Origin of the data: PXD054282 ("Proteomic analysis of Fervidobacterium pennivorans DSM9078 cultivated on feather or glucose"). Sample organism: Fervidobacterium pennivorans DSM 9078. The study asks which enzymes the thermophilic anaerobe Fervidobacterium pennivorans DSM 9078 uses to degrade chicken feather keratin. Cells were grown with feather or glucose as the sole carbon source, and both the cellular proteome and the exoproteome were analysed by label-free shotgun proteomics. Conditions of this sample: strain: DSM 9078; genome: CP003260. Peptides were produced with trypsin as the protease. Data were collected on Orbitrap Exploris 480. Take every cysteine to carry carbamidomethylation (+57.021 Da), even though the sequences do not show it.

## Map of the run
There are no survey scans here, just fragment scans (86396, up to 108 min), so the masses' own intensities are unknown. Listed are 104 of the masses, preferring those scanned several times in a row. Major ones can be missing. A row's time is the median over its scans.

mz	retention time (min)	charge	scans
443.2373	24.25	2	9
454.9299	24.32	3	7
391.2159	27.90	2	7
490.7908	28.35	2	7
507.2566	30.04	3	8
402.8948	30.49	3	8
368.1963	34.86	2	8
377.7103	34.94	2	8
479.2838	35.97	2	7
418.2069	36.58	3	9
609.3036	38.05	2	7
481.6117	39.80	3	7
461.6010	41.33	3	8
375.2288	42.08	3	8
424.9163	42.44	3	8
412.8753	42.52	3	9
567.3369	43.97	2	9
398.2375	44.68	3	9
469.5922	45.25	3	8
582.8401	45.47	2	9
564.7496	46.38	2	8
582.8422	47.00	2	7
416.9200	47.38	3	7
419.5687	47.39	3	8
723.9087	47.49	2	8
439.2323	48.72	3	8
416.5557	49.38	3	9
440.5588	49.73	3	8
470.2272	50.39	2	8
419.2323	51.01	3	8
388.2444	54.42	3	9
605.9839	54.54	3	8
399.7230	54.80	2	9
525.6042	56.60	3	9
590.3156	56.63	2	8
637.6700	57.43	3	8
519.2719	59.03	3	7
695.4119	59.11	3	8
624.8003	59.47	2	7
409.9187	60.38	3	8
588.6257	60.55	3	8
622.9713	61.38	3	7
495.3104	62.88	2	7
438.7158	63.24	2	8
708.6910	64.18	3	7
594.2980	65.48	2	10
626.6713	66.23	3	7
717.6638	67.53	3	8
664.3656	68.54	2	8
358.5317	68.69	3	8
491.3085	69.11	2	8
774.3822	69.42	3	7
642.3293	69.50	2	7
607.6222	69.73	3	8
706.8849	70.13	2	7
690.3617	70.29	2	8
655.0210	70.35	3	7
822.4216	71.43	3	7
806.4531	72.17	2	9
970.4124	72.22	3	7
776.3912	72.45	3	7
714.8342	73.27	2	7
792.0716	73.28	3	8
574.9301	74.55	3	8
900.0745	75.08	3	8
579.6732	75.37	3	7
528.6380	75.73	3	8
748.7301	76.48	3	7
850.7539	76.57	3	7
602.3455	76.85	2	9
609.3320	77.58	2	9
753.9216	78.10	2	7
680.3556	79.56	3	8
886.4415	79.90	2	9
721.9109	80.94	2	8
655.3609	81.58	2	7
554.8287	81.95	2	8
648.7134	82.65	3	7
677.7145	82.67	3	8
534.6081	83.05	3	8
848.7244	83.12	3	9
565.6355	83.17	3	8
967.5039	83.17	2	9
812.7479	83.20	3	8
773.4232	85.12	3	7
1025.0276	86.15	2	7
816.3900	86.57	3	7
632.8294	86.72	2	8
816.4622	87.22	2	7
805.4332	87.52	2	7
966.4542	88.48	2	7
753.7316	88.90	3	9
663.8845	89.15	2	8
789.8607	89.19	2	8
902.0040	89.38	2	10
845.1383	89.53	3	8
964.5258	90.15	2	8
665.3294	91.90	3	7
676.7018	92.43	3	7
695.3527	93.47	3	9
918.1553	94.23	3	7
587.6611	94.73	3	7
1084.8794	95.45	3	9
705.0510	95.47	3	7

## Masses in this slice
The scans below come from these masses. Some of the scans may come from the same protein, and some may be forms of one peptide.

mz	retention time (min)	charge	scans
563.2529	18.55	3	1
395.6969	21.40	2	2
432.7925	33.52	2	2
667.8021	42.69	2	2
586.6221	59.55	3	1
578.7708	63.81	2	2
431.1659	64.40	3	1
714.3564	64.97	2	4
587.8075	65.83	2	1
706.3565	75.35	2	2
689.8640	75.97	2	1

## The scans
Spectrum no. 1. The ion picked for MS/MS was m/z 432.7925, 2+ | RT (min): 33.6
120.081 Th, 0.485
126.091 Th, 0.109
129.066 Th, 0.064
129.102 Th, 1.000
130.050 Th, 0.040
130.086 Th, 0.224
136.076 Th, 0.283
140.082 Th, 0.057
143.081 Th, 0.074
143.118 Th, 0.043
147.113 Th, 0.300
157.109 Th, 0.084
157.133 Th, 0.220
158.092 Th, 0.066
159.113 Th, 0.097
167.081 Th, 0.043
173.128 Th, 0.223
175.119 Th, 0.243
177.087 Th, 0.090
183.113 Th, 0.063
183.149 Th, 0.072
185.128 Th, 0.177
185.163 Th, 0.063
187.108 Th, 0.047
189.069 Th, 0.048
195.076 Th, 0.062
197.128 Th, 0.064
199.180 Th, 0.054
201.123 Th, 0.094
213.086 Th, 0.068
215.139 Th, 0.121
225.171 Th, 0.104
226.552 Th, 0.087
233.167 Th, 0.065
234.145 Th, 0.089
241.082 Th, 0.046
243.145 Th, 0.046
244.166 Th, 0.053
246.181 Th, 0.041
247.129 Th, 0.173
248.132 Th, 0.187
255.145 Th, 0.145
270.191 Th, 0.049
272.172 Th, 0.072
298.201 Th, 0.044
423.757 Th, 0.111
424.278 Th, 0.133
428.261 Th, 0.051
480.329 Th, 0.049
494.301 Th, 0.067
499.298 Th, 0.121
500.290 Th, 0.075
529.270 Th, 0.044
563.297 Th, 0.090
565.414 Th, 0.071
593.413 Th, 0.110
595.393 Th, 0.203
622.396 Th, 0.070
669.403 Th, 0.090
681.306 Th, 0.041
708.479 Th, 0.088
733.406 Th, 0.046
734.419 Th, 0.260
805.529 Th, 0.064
Peak annotations: y1-H2O (157.109), y1-NH3 (158.092), y1 (175.119), y2-NH3 (255.145), b2 (270.191), y2 (272.172), y5++ (298.201), parent-NH3++ (424.278), b4 (480.329), a5 (565.414), b5 (593.413), y5 (595.393), y6 (708.479)
Likeliest peptide: RIPIIPR
ID confidence: 95%

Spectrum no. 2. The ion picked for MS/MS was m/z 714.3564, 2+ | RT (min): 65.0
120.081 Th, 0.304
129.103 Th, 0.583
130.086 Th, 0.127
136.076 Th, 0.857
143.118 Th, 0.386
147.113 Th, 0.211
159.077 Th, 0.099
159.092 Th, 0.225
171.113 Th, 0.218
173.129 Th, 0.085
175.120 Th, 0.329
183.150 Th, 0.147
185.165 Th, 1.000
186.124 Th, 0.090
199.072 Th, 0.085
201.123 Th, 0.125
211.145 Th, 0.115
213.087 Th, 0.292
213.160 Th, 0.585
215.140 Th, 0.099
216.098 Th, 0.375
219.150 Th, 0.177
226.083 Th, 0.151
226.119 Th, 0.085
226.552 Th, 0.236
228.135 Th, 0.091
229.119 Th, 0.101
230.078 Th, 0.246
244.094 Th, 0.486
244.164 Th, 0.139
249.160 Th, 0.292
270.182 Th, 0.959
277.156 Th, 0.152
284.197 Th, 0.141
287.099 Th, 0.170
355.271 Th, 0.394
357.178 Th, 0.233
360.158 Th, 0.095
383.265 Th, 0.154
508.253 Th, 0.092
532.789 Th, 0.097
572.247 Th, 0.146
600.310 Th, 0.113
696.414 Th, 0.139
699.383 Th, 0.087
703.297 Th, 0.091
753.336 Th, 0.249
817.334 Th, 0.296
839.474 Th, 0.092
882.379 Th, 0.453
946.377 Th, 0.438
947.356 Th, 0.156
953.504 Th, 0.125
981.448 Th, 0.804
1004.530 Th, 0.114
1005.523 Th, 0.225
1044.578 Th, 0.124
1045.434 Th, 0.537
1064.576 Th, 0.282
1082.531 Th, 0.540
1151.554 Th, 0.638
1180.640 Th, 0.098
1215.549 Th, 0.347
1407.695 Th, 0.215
Peak annotations: imm. Y (136.076), y1 (175.120), a2 (185.165), b2 (213.160), b3 (270.182), internal-LGI (284.197), a4 (355.271), b4 (383.265), y4-CH4SO (508.253), y4 (572.247), y5 (703.297), y6-CH4SO (753.336), y6 (817.334), y7-CH4SO (882.379), y7 (946.377), y8-CH4SO (981.448), y8 (1045.434), y10-CH4SO (1151.554), y10 (1215.549)
Likeliest peptide: VLGIVENMSYM(ox)R
ID confidence: 95%
Next best: VLGIVENM(ox)SYMR [5%]

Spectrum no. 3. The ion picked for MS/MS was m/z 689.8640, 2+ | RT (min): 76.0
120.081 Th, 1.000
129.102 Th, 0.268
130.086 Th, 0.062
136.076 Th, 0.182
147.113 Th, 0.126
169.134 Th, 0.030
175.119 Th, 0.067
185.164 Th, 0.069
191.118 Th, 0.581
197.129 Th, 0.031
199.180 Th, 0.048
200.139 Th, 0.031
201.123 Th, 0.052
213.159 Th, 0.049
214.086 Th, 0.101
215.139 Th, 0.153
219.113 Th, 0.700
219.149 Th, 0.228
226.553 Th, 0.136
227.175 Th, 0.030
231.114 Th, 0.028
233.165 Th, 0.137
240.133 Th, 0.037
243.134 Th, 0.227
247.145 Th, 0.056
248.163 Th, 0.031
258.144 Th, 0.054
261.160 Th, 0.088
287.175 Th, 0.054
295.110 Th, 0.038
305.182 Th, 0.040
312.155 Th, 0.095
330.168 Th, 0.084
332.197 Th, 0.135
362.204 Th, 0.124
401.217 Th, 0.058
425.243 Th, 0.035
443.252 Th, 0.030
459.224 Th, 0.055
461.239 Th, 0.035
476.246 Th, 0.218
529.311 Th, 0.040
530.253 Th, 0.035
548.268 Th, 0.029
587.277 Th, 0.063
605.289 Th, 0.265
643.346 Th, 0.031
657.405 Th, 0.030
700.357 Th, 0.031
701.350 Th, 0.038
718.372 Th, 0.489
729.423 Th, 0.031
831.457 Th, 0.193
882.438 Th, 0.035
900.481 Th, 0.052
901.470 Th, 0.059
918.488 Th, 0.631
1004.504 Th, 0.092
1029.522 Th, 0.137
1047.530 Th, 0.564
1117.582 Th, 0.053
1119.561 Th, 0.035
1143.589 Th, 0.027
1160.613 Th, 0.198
Peak annotations: imm. F (120.081), y1-H2O (129.102), y1-NH3 (130.086), y1 (147.113), a2 (191.118), internal-IL-CO (199.180), internal-SI (201.123), internal-IE-CO (215.139), b2 (219.113), internal-IL (227.175), internal-FI-CO (233.165), internal-IE (243.134), y2 (248.163), internal-FI (261.160), y3 (305.182), internal-IES-H2O (312.155), internal-IES (330.168), b3 (332.197), y4 (362.204), internal-IESI (443.252), y5-NH3 (459.224), b4 (461.239), y5 (476.246), b5 (548.268), y6-H2O (587.277), y6 (605.289), b6-H2O (643.346), y7-H2O (700.357), y7-NH3 (701.350), y7 (718.372), y8 (831.457), y9-H2O (900.481), y9-NH3 (901.470), y9 (918.488), y10-H2O (1029.522), y10 (1047.530), y11-NH3 (1143.589), y11 (1160.613)
Likeliest peptide: AFIESILENGGTK
ID confidence: 99%

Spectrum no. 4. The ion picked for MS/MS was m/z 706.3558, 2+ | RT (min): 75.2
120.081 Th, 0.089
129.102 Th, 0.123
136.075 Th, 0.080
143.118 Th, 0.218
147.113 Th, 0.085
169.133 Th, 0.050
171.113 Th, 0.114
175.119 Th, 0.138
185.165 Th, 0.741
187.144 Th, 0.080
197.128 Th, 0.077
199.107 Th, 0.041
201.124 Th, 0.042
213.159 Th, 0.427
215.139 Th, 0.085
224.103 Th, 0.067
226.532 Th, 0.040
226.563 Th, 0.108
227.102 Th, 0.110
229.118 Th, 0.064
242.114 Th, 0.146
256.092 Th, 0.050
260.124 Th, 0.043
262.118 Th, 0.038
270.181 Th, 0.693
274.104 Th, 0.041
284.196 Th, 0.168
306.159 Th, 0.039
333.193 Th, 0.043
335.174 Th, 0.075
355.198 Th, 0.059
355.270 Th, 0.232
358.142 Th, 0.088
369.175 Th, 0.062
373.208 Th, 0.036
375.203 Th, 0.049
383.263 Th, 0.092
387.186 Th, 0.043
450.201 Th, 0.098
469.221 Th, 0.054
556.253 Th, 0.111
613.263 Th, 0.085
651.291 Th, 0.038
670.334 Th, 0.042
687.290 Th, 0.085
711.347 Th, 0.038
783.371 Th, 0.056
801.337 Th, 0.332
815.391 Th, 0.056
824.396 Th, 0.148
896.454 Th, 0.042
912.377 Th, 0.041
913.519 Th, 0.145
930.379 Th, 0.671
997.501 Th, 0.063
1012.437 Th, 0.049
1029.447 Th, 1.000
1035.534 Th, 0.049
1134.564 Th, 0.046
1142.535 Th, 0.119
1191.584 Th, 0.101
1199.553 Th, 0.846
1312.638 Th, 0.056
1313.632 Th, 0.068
Relative to scan 2, the neutral mass is about 16.00 Da lighter. Shared peaks include scan 2's b2, b3, b4 and y1. Shifted by that mass: that scan's y4 to 556.253, y5 to 687.290, y6 to 801.337, y7 to 930.379, y8 to 1029.447.
Peak annotations: imm. Y (136.075), internal-LG-CO (143.118), internal-LG (171.113), y1 (175.119), a2 (185.165), internal-VE-CO (201.124), b2 (213.159), internal-VE (229.118), b3 (270.181), internal-LGI (284.196), y2 (306.159), a4 (355.270), b4 (383.263), y3 (469.221), y4 (556.253), y5 (687.290), y6 (801.337), y7-H2O (912.377), y7 (930.379), y8 (1029.447), y9 (1142.535), y10 (1199.553), y11 (1312.638), y11 13C (1313.632)
Likeliest peptide: VLGIVENMSYMR
ID confidence: 99%

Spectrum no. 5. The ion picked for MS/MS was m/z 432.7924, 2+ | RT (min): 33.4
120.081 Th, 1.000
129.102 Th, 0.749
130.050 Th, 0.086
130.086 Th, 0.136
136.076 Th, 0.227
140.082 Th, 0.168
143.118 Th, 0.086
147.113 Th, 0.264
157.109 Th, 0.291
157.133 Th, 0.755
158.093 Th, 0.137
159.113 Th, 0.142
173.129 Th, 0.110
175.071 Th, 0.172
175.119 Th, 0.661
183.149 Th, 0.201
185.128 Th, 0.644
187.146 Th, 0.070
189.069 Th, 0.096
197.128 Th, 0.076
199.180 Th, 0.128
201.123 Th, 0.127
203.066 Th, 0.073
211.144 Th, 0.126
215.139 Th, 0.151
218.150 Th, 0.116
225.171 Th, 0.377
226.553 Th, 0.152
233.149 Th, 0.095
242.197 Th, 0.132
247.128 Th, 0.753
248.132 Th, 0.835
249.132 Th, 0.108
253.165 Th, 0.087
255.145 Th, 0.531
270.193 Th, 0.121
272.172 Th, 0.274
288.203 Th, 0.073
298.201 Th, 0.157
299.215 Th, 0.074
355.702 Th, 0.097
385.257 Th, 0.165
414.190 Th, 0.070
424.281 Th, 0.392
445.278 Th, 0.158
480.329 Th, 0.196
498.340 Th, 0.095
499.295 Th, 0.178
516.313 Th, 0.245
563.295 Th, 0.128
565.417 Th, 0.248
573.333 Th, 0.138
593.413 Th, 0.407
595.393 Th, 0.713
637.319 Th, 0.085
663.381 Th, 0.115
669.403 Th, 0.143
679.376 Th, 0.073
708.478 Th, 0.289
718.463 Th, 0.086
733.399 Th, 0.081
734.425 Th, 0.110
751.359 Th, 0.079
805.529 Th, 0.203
Same precursor as scan 1 and at about the same time. The peaks in common include that scan's b2, b4, b5, y1, y2, y5, y5++ and y6.
Peak annotations: y1-H2O (157.109), y1-NH3 (158.093), y1 (175.119), a2 (242.197), b2-NH3 (253.165), y2-NH3 (255.145), b2 (270.193), y2 (272.172), b5-H2O++ (288.203), y5++ (298.201), y3 (385.257), parent-NH3++ (424.281), b4 (480.329), y4 (498.340), a5 (565.417), b5 (593.413), y5 (595.393), y6 (708.478)
Likeliest peptide: RIPIIPR
ID confidence: 99%

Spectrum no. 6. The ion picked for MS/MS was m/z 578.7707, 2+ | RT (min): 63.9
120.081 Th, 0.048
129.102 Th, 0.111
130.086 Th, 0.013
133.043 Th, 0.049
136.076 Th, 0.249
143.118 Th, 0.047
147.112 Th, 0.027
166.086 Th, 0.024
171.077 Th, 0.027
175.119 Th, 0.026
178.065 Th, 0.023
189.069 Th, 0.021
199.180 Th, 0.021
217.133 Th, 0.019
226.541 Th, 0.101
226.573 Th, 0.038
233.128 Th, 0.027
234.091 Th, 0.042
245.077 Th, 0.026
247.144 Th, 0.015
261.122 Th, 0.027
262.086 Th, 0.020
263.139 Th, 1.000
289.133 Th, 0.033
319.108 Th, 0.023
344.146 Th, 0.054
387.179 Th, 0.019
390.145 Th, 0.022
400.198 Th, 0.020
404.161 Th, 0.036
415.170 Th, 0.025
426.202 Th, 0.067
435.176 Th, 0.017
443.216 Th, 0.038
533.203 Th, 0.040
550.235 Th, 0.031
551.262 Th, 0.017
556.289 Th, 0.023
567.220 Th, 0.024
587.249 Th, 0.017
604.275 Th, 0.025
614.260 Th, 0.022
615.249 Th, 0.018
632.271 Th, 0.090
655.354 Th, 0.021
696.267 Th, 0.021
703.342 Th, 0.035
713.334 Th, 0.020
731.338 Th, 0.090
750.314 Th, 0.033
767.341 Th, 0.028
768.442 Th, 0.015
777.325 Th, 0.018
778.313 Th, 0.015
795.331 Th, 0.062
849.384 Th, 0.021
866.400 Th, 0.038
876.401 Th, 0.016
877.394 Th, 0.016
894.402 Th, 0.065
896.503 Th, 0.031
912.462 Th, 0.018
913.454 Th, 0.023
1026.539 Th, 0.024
Peak annotations: imm. F (120.081), a1 (133.043), imm. Y (136.076), y1 (166.086), internal-YP-CO (233.128), internal-DE (245.077), internal-YP (261.122), y2 (263.139), b2 (289.133), internal-DEV (344.146), b3 (404.161), y3 (426.202), internal-DEVV (443.216), b4 (533.203), a5 (604.275), b5-H2O (614.260), b5-NH3 (615.249), b5 (632.271), a6 (703.342), b6-H2O (713.334), b6 (731.338), b7-H2O (876.401), b7 (894.402)
Likeliest peptide: CKDEVVYPF
ID confidence: 99%

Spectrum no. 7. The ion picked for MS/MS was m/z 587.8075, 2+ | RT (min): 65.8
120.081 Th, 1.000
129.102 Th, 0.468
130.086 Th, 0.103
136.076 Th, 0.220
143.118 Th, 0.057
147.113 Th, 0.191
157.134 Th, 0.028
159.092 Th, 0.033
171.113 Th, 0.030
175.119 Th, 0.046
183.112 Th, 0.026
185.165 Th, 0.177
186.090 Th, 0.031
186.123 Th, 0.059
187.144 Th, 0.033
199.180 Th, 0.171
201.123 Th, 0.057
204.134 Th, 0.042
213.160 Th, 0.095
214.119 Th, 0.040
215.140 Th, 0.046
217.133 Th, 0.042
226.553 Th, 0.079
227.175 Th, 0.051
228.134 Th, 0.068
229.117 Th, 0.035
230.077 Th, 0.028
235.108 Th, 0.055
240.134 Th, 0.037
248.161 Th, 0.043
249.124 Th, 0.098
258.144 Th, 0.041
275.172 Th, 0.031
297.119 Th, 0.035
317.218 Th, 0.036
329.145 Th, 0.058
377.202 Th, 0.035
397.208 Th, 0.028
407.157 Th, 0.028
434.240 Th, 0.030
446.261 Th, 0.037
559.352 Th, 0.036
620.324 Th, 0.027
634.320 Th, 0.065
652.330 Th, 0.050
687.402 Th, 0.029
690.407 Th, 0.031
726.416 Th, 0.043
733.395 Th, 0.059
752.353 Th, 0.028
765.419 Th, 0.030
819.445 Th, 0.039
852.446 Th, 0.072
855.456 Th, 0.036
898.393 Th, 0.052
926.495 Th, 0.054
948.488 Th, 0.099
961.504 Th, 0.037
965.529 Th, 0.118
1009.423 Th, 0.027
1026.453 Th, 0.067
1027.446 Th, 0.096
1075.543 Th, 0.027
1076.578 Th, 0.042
Peak annotations: y1-H2O (129.102), y1-NH3 (130.086), y1 (147.113), imm. W (159.092), a2 (186.123), b2 (214.119), y2 (248.161), b3 (329.145), y3 (434.240), y5 (634.320), y6 (733.395), y8 (961.504), y9 (1075.543)
Likeliest peptide: VNDLVAEWTK
ID confidence: 90%

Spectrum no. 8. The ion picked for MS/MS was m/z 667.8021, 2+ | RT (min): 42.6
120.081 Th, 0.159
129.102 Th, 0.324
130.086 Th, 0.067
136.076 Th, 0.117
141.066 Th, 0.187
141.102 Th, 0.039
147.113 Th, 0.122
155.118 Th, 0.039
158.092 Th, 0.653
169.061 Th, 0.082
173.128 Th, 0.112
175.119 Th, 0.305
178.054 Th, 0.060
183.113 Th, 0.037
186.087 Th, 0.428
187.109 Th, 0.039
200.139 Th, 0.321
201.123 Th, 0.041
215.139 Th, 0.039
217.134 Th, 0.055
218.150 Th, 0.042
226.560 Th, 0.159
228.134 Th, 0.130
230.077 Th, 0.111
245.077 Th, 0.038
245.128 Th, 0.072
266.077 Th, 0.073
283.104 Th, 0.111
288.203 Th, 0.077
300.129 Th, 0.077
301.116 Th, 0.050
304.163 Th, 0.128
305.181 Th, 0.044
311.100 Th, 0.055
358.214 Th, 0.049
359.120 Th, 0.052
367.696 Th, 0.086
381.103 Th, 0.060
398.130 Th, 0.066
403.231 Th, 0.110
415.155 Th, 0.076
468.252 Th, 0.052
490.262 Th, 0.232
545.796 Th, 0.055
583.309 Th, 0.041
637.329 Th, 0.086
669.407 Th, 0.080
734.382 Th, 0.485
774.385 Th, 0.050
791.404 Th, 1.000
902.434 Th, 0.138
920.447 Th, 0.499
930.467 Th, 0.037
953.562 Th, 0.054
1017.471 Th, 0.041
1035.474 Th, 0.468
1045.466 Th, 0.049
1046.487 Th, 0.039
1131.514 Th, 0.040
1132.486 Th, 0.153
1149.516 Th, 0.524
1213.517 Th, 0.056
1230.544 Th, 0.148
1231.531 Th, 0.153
Peak annotations: none
Likeliest peptide: no confident match

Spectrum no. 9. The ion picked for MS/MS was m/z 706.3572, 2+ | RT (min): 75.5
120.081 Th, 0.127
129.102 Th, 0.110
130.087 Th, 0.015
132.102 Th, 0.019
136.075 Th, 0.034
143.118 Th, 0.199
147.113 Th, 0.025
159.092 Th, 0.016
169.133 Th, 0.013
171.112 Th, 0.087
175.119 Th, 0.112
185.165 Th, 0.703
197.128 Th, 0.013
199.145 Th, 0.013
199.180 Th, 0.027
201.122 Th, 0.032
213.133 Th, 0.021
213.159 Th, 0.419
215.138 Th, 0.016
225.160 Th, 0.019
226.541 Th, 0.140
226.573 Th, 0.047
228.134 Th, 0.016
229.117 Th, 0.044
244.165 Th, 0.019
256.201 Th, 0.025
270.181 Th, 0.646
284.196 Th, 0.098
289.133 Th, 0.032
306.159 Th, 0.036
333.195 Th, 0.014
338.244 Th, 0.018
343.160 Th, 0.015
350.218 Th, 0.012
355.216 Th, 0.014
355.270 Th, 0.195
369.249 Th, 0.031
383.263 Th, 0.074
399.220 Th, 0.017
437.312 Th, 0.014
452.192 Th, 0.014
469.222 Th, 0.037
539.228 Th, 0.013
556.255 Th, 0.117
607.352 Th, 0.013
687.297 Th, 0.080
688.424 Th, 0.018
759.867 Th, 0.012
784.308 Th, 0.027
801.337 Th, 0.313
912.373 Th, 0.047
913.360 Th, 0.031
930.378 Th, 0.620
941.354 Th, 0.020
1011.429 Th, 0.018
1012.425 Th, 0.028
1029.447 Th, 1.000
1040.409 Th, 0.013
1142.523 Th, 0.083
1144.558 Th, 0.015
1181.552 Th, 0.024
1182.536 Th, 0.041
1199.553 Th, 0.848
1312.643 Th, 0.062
Same precursor as scan 4 and at about the same time. The peaks in common include scan 4's y4, y5, y6, y7, y8, y9, y10 and y11.
Peak annotations: imm. Y (136.075), internal-LG-CO (143.118), internal-LG (171.112), y1 (175.119), a2 (185.165), internal-VE-CO (201.122), b2 (213.159), internal-VE (229.117), b3 (270.181), internal-LGI (284.196), y2-NH3 (289.133), y2 (306.159), internal-VEN (343.160), a4 (355.270), b4 (383.263), y3-NH3 (452.192), y3 (469.222), y4-NH3 (539.228), y4 (556.255), y5 (687.297), y6-NH3 (784.308), y6 (801.337), y7-H2O (912.373), y7-NH3 (913.360), y7 (930.378), y8-H2O (1011.429), y8-NH3 (1012.425), y8 (1029.447), y9 (1142.523), y10-H2O (1181.552), y10-NH3 (1182.536), y10 (1199.553), y11 (1312.643)
Likeliest peptide: VLGIVENMSYMR
ID confidence: 99%

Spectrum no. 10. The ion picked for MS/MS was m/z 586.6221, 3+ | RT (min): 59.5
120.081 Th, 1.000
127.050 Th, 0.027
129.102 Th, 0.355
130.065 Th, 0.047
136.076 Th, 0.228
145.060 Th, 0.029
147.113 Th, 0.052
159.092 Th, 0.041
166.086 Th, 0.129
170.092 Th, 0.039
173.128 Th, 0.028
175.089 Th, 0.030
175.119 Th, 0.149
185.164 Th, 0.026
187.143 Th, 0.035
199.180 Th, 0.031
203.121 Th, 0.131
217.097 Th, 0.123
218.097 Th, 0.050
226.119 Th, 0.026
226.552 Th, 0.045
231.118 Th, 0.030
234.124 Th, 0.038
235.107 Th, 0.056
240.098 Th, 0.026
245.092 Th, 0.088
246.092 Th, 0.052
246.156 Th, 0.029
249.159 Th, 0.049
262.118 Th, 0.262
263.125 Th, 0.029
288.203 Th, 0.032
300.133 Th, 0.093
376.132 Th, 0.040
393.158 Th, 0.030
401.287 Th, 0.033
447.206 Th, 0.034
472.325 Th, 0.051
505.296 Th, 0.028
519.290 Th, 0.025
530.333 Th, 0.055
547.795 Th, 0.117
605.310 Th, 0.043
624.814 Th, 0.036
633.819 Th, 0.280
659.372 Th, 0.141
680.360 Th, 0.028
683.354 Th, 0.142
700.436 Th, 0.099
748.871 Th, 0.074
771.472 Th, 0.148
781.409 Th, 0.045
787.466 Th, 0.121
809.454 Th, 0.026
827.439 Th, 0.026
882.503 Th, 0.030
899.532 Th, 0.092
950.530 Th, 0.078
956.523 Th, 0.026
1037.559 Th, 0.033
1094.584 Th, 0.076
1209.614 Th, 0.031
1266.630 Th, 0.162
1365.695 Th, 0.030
Peak annotations: imm. F (120.081), internal-GS-H2O (127.050), imm. Y (136.076), internal-GS (145.060), y1 (175.119), internal-MV-CO (203.121), internal-NM-CO (218.097), internal-MV (231.118), a2 (234.124), b2-NH3 (245.092), internal-NM (246.092), b2 (262.118), y2 (288.203), b3-NH3 (376.132), b3 (393.158), y3 (401.287), y4 (530.333), y9++ (547.795), y10++ (605.310), y11-H2O++ (624.814), y11++ (633.819), y5 (659.372), y12++ (683.354), y13++ (748.871), y6 (787.466), y7 (950.530), y8 (1037.559), y9 (1094.584), y10 (1209.614), y11 (1266.630), y12 (1365.695)
Likeliest peptide: FNMVGDGSYKEELIR
ID confidence: 99%

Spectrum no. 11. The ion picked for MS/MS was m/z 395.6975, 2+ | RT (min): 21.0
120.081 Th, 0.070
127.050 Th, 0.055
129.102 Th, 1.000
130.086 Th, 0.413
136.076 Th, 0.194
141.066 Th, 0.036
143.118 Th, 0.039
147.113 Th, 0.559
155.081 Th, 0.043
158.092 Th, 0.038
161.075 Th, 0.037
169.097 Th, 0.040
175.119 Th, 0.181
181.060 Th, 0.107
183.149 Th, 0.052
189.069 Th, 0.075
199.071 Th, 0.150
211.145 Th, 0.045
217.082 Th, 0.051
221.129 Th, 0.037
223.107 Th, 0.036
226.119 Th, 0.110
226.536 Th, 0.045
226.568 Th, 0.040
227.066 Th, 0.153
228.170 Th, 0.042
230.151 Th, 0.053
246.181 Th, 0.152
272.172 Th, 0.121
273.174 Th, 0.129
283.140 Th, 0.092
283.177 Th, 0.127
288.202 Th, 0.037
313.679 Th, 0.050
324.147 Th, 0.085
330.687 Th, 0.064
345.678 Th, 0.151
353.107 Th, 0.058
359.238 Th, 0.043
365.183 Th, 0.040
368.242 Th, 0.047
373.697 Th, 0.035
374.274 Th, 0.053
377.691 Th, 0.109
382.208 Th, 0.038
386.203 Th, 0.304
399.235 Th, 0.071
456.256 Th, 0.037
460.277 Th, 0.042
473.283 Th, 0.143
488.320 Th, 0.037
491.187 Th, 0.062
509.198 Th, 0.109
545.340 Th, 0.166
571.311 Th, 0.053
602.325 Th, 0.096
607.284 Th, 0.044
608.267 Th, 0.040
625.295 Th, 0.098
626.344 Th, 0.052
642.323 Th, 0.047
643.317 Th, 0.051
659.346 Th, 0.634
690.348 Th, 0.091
Peak annotations: y1-NH3 (158.092), a2 (161.075), y1 (175.119), b2 (189.069), y2 (288.202), y3 (359.238), y4-NH3 (456.256), y4 (473.283), y5 (602.325), y6-NH3 (642.323), y6 (659.346)
Likeliest peptide: MGENALR
ID confidence: 99%

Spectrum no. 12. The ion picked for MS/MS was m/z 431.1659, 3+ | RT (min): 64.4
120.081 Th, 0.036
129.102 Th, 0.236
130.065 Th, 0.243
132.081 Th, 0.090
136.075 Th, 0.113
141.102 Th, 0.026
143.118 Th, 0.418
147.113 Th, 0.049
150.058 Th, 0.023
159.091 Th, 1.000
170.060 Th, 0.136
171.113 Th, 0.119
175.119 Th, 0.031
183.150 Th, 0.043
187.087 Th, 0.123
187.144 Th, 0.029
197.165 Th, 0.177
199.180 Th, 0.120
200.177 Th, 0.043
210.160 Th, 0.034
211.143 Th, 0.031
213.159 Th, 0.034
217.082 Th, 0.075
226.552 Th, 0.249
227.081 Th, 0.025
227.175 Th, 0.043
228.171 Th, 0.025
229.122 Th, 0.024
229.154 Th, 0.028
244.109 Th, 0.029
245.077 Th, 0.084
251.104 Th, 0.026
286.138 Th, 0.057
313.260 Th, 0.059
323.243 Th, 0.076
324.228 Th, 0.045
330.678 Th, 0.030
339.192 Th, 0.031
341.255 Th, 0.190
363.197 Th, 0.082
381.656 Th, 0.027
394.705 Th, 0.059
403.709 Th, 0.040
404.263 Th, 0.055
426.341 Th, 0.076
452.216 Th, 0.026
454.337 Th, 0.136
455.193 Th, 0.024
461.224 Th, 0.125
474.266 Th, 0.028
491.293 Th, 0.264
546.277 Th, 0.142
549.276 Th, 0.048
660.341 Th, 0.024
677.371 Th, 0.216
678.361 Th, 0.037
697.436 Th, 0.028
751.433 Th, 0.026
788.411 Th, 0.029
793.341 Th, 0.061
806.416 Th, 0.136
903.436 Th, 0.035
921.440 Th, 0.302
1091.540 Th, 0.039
Peak annotations: none
Likeliest peptide: no reliable match

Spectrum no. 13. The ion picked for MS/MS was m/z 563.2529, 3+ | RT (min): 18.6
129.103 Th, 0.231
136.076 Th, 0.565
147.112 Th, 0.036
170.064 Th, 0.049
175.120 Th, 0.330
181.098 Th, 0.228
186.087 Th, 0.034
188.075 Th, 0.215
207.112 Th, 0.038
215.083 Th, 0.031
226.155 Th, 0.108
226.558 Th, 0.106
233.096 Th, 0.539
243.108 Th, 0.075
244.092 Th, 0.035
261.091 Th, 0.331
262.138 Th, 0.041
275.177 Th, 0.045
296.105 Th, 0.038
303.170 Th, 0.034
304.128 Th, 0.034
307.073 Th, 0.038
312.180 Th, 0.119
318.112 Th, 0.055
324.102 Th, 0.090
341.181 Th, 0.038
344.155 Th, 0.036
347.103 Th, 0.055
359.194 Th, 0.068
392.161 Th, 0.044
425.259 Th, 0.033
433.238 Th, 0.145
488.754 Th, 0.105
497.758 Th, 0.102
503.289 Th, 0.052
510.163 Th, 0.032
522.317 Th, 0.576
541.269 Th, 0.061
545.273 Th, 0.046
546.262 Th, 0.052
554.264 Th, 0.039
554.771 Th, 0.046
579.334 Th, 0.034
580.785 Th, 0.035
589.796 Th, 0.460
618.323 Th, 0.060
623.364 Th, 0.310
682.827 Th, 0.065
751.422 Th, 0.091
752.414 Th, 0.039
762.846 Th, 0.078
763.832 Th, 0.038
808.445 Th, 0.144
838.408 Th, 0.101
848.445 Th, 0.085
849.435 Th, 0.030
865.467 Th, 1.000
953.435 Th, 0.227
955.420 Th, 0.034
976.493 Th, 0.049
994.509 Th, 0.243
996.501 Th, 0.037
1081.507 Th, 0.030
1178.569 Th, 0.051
Peak annotations: none
Likeliest peptide: unidentified

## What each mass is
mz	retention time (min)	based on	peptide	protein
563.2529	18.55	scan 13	unknown	-
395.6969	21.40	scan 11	MGENALR	Glycosyltransferase (H9U9S2)
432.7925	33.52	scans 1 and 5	RIPIIPR	Glycosyltransferase (H9U9S2)
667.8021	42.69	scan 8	unknown	-
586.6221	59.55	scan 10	FNMVGDGSYKEELIR	Glycosyltransferase (H9U9S2)
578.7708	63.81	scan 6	CKDEVVYPF	Iron-sulfur cluster carrier protein (H9UAQ7)
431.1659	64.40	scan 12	unknown	-
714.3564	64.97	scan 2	VLGIVENMSYM(ox)R (site uncertain)	Iron-sulfur cluster carrier protein (H9UAQ7)
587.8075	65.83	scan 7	VNDLVAEWTK	Glycosyltransferase (H9U9S2)
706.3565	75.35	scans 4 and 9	VLGIVENMSYMR	Iron-sulfur cluster carrier protein (H9UAQ7)
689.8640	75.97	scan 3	AFIESILENGGTK	Glycosyltransferase (H9U9S2)

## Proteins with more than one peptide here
- Scans 1, 3, 5, 7, 10 and 11: 5 peptides of Glycosyltransferase (Ferpe_0103, H9U9S2). These scans cover residues 19-28, 68-74, 178-190, 254-268 and 375-381 of its 409 residues.
- Scans 2, 4, 6 and 9: 2 peptides of Iron-sulfur cluster carrier protein (Ferpe_0461, H9UAQ7). These scans cover residues 186-206 of its 268 residues.